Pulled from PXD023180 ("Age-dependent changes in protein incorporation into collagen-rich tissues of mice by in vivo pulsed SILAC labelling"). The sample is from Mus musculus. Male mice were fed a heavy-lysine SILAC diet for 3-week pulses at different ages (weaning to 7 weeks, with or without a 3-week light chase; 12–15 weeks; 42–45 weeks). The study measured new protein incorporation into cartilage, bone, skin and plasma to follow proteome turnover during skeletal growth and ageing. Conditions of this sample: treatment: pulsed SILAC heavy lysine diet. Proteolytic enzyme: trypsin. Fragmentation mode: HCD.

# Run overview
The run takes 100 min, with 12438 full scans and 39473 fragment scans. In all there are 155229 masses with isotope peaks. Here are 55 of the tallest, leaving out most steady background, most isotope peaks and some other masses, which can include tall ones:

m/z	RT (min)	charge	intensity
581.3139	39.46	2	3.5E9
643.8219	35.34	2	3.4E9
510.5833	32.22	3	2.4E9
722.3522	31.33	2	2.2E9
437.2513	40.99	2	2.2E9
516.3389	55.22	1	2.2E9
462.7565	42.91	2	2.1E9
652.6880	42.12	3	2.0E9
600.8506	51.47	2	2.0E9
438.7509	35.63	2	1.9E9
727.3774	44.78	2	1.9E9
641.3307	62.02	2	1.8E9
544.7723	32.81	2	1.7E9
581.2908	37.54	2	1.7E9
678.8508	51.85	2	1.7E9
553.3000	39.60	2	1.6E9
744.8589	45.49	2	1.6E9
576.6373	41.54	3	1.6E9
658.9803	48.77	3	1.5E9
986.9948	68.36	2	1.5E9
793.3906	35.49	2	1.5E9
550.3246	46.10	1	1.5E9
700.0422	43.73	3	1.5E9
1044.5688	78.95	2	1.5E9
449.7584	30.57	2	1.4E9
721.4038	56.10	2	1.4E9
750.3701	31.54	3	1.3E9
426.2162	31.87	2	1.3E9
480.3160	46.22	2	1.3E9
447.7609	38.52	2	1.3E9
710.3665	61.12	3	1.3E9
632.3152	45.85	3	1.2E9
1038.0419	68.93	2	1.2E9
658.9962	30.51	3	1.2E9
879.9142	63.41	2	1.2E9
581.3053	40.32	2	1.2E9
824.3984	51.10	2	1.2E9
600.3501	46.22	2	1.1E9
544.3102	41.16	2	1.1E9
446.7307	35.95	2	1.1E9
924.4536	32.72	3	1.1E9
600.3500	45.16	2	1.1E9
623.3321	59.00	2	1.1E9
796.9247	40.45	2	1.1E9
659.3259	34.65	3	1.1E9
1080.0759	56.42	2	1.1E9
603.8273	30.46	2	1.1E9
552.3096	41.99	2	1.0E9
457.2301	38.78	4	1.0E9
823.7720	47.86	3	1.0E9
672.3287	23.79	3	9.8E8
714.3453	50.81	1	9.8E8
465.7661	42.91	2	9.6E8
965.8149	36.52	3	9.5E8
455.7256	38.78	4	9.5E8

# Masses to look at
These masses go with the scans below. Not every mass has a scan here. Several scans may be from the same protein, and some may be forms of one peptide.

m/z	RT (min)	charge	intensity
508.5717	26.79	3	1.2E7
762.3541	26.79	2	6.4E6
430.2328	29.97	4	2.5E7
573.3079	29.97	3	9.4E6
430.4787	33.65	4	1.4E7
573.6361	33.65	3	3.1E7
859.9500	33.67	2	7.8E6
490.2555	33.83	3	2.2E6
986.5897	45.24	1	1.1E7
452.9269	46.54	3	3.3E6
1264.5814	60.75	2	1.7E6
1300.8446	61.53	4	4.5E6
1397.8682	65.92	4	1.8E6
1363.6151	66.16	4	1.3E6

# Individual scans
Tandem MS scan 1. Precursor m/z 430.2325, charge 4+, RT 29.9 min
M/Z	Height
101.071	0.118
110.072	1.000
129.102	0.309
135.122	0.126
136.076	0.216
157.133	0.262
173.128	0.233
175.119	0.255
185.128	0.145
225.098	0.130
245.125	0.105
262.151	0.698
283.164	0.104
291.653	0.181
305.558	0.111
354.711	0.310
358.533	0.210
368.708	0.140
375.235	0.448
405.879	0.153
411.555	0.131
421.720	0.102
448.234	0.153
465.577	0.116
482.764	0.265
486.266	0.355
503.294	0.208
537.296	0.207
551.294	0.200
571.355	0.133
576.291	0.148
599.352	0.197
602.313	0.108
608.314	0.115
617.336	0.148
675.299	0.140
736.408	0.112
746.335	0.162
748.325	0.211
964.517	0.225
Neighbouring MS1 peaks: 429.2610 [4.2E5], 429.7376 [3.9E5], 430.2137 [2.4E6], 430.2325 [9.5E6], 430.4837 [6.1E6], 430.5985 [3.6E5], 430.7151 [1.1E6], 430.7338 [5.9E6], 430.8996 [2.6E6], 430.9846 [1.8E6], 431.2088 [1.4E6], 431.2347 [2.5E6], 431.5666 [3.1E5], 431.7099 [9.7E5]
Interpreted peaks:
- Imm-H, 110.072
- y2, 262.151
- y3, 375.235
- b4, 486.266
- b8(2+), 482.764
- y1, 175.119
- a2, 173.128
- b8, 964.517
- y4, 503.294
- b9(2+), 551.294
- b5, 599.352
- b10(3+), 405.879
- y5, 617.336
- b6(2+), 368.708
- a5, 571.355
- y10(3+), 411.555
- Imm-Q, 101.071
- b10(2+), 608.314
- b6, 736.408
- y2-NH3, 245.125
Leading candidate: SLRELHLDHNQISR
Match confidence: 0.99
From: Fibromodulin (Fmod, P50608)

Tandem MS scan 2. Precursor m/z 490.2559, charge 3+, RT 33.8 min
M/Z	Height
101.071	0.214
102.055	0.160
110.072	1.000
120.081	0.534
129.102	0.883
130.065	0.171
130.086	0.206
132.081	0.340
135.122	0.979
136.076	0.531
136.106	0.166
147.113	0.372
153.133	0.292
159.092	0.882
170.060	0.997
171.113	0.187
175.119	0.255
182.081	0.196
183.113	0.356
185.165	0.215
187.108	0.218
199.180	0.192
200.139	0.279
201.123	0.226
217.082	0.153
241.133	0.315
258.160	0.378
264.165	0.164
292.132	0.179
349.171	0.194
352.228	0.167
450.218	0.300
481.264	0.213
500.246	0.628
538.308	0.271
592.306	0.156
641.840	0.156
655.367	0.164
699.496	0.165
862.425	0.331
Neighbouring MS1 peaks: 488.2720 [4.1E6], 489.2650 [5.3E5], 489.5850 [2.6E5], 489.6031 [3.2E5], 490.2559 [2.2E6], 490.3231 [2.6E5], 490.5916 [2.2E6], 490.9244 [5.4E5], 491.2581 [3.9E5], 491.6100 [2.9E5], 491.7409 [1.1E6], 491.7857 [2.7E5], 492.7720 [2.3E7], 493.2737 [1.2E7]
Interpreted peaks:
- Imm-H, 110.072
- y1-H2O, 129.102
- Imm-W, 159.092
- y9(2+), 500.246
- a2, 258.160
- y1, 147.113
- y8, 862.425
- y4, 450.218
- Imm-Q, 101.071
- y1-NH3, 130.086
- y3, 349.171
- y11(2+), 592.306
- y12(2+), 641.840
Leading candidate: WVALHGNQITSDK
Match confidence: 0.99
From: Fibromodulin (Fmod, P50608)

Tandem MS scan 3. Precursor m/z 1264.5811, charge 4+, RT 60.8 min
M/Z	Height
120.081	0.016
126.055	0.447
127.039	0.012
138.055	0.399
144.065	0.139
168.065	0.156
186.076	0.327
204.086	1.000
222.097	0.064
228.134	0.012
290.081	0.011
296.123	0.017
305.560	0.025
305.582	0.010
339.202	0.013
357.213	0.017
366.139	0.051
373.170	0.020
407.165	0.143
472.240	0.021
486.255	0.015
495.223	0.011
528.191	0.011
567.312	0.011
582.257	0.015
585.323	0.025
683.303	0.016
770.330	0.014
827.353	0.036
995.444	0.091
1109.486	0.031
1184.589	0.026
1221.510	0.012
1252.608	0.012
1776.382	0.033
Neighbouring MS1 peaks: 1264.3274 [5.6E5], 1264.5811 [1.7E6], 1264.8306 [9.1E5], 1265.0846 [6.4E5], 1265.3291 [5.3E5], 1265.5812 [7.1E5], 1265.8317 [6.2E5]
Interpreted peaks: no ion series assigned
Leading candidate: no peptide assigned

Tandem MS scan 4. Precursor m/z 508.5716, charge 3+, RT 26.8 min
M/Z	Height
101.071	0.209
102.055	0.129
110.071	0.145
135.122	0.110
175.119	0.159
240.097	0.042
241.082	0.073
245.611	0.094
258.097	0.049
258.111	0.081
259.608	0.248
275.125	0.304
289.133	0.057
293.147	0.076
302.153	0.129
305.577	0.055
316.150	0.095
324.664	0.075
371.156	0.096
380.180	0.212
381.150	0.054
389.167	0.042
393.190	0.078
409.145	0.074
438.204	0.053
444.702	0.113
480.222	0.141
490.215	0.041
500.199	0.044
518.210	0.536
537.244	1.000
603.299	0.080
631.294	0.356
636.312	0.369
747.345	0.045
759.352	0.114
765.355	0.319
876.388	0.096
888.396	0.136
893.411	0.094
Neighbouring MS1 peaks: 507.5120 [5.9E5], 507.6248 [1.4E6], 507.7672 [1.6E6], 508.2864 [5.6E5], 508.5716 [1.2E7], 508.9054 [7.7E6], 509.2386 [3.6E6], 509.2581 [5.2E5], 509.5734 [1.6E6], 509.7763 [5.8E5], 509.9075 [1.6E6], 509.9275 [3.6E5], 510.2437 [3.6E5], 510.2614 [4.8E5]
Interpreted peaks:
- y5, 537.244
- b4, 518.210
- y6, 636.312
- b5, 631.294
- y7, 765.355
- b2, 275.125
- b4(2+), 259.608
- b6(2+), 380.180
- Imm-Q, 101.071
- y1, 175.119
- Imm-H, 110.071
- y4, 480.222
- b7, 888.396
- Imm-E, 102.055
- b6, 759.352
- b7(2+), 444.702
- y8-NH3, 876.388
- b3-H2O, 371.156
- b5(2+), 316.150
- y8, 893.411
- a5, 603.299
- y3, 393.190
- y2-NH3, 289.133
- int HNE, 381.150
- y8-H2O(2+), 438.204
- y7-H2O, 747.345
- b4-H2O, 500.199
- b3, 389.167
- a4, 490.215
Leading candidate: HHNEIQEVGSSMR
Match confidence: 0.99
From: Fibromodulin (Fmod, P50608)

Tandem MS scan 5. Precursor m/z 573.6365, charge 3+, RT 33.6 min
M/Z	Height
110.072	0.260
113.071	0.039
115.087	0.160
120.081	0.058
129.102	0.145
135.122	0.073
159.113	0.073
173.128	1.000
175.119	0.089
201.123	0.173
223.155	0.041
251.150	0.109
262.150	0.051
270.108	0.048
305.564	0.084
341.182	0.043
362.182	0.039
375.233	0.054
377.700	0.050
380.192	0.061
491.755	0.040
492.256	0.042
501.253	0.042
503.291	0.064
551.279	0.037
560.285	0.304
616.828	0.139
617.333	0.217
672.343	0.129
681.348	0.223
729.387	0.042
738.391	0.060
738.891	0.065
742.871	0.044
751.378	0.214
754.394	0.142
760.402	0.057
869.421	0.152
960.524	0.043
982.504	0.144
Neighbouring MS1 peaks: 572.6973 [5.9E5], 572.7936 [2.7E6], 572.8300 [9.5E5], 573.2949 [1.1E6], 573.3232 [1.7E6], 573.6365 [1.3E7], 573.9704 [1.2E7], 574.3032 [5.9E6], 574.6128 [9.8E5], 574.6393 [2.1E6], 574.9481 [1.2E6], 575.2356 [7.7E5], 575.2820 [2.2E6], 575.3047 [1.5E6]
Relative to scan 1, this peptide measures about 0.99 Da heavier. Shared peaks include scan 1's y1, y2, y3, y4 and y5.
Interpreted peaks:
- a2, 173.128
- y9(2+), 560.285
- Imm-H, 110.072
- y11(2+), 681.348
- y5, 617.333
- y12-NH3(2+), 751.378
- b2, 201.123
- y7, 869.421
- y8, 982.504
- y6, 754.394
- y10(2+), 616.828
- y11-H2O(2+), 672.343
- int LH, 251.150
- y1, 175.119
- y4, 503.291
- int ELH, 380.192
- y3, 375.233
- y2, 262.150
- y6(2+), 377.700
- b3-NH3, 341.182
- y8(2+) 13C, 492.256
- int LH-CO, 223.155
- y8(2+), 491.755
- int ELH-H2O, 362.182
- y9-H2O(2+), 551.279
Leading candidate: SLR[Deamidated]ELHLDHNQISR
Match confidence: 0.90
From: Fibromodulin (Fmod, P50608)

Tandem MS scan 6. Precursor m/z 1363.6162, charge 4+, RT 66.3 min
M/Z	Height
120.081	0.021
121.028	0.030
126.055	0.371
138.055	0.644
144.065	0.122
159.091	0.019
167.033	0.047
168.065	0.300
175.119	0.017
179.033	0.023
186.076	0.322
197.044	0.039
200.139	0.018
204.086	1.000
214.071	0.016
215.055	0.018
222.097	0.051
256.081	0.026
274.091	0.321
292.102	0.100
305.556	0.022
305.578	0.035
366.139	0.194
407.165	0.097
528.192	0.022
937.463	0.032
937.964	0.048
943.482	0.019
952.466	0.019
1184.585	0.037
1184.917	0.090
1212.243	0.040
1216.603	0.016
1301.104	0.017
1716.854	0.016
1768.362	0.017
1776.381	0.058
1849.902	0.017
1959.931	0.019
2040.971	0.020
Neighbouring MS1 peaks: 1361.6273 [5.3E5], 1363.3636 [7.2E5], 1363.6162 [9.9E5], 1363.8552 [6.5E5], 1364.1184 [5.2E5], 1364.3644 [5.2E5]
Interpreted peaks: no ion series assigned
Leading candidate: no confident match

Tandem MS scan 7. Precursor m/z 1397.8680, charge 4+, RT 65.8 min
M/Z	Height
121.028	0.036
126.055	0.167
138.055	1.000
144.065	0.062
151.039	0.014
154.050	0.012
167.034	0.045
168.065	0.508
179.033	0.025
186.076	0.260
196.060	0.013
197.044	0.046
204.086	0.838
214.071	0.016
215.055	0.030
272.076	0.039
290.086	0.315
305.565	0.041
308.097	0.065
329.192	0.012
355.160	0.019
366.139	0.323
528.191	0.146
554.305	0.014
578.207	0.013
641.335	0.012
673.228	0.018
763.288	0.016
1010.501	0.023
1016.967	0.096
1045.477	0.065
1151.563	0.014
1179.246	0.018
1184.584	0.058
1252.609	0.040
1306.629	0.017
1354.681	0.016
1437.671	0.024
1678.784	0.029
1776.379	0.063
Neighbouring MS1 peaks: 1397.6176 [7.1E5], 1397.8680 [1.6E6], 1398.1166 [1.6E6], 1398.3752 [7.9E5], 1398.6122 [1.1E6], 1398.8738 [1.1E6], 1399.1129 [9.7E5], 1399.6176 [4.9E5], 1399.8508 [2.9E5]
Interpreted peaks: no ion series assigned
Leading candidate: unidentified

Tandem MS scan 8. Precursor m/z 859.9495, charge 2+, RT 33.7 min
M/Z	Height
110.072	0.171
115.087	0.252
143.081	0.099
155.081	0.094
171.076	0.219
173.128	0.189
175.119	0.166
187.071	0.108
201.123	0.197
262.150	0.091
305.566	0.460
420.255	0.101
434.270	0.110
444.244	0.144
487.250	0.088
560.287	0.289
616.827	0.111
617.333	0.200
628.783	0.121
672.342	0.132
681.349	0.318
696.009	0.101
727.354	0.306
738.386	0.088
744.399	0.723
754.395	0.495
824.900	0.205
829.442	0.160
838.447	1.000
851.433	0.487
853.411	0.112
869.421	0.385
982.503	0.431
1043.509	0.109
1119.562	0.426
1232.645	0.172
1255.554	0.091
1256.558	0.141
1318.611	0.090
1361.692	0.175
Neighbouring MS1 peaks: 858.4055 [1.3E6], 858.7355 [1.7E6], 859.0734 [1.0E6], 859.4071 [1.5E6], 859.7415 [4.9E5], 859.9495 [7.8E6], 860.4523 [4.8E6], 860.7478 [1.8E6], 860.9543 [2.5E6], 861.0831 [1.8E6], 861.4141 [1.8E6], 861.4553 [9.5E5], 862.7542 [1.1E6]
Same neutral mass as scan 5, at another charge and at about the same time. The peaks in common include that scan's y2, y5, y6, y7, y8, y9(2+), y10(2+) and y11(2+).
Interpreted peaks:
- y6, 754.395
- precursor-NH3(2+), 851.433
- y8, 982.503
- y9, 1119.562
- y7, 869.421
- y11(2+), 681.349
- y9(2+), 560.287
- y5, 617.333
- b2, 201.123
- a2, 173.128
- y11, 1361.692
- y10, 1232.645
- Imm-H, 110.072
- y1, 175.119
- y11-H2O(2+), 672.342
- y10(2+), 616.827
- y2, 262.150
- b4, 487.250
Leading candidate: SLR[Deamidated]ELHLDHNQISR
Match confidence: 0.90
From: Fibromodulin (Fmod, P50608)

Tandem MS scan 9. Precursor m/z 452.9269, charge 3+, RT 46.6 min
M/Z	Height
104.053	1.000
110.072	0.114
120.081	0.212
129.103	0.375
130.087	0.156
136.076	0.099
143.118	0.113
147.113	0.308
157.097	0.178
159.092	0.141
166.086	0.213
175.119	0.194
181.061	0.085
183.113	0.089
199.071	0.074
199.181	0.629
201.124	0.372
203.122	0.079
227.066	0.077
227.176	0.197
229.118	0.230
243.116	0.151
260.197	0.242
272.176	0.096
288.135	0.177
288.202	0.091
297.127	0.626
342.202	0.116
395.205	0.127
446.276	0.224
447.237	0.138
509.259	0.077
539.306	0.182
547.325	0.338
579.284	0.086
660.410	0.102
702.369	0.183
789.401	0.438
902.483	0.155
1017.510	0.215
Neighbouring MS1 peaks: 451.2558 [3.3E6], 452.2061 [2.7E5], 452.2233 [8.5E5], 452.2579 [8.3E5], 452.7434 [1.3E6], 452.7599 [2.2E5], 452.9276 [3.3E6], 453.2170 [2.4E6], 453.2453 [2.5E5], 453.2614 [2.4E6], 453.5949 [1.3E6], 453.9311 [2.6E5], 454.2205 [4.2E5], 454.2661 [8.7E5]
Interpreted peaks:
- a2, 199.181
- y6, 789.401
- y8, 1017.510
- b2, 227.176
- y1, 175.119
- y5, 702.369
- y4, 539.306
- y7, 902.483
- y6(2+), 395.205
- int LLD, 342.202
- Imm-H, 110.072
- Imm-Y, 136.076
- y2, 288.202
- y8(2+), 509.259
Leading candidate: ILLDLSYNHLR
Match confidence: 0.99
From: Fibromodulin (Fmod, P50608)

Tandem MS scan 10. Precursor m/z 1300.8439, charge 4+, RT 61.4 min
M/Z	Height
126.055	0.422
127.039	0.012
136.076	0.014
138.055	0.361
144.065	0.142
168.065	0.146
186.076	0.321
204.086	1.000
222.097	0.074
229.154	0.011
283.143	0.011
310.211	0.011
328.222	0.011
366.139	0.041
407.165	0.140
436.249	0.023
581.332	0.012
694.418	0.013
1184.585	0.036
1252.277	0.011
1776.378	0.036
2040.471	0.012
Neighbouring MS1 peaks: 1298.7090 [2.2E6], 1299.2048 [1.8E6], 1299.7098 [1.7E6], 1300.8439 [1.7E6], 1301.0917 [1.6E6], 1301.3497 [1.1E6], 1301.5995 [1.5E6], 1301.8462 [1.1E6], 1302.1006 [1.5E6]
Interpreted peaks: no ion series assigned
Leading candidate: no confident match

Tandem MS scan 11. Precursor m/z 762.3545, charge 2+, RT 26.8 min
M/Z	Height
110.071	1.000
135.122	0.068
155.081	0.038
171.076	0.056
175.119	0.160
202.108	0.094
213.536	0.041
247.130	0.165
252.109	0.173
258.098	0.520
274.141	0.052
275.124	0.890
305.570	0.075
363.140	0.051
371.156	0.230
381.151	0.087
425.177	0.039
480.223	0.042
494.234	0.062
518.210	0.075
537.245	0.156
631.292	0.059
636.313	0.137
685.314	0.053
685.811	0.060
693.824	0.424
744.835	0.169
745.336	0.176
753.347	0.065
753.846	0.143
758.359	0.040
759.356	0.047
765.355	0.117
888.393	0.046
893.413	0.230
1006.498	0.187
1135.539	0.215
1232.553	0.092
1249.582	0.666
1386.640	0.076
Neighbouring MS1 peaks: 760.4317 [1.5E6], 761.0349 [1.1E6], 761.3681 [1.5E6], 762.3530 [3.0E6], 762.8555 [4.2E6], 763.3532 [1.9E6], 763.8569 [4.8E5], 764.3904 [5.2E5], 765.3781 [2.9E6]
Same neutral mass as scan 4, at another charge and at about the same time. Shared peaks include that scan's b6, b7, y1, y4, y5, y6, y7 and y8.
Interpreted peaks:
- Imm-H, 110.071
- b2, 275.124
- y11, 1249.582
- y12(2+), 693.824
- y8, 893.413
- b3-H2O, 371.156
- y10, 1135.539
- y9, 1006.498
- int HN, 252.109
- a2, 247.130
- y1, 175.119
- y5, 537.245
- precursor-NH3(2+), 753.846
- y6, 636.313
- y7, 765.355
- y11-NH3, 1232.553
- int HNE, 381.151
- y12, 1386.640
- b4, 518.210
- precursor-H2O(2+), 753.347
- b8(2+), 494.234
- y12-NH3(2+) 13C, 685.811
- b5, 631.292
- y12-NH3(2+), 685.314
- int HNE-H2O, 363.140
- b6, 759.356
- b7, 888.393
- y4, 480.223
Leading candidate: HHNEIQEVGSSMR
Match confidence: 0.99
From: Fibromodulin (Fmod, P50608)

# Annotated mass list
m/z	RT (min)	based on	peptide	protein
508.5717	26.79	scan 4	HHNEIQEVGSSMR	Fmod
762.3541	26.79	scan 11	HHNEIQEVGSSMR	Fmod
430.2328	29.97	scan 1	SLRELHLDHNQISR	Fmod
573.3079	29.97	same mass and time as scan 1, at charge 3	SLRELHLDHNQISR	Fmod
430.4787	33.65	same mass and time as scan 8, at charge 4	SLR[Deamidated]ELHLDHNQISR	Fmod
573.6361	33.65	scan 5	SLR[Deamidated]ELHLDHNQISR	Fmod
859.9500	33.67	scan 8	SLR[Deamidated]ELHLDHNQISR	Fmod
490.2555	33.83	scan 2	WVALHGNQITSDK	Fmod
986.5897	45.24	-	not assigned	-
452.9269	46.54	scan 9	ILLDLSYNHLR	Fmod
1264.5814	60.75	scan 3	not assigned	-
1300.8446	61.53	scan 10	not assigned	-
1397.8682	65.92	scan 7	not assigned	-
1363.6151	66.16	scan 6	not assigned	-

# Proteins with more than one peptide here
- Scans 1, 2, 4, 5, 8, 9 and 11: 4 peptides of Fibromodulin (Fmod, P50608). These scans cover residues 133-145, 177-190, 208-220 and 226-236 of its 376 residues.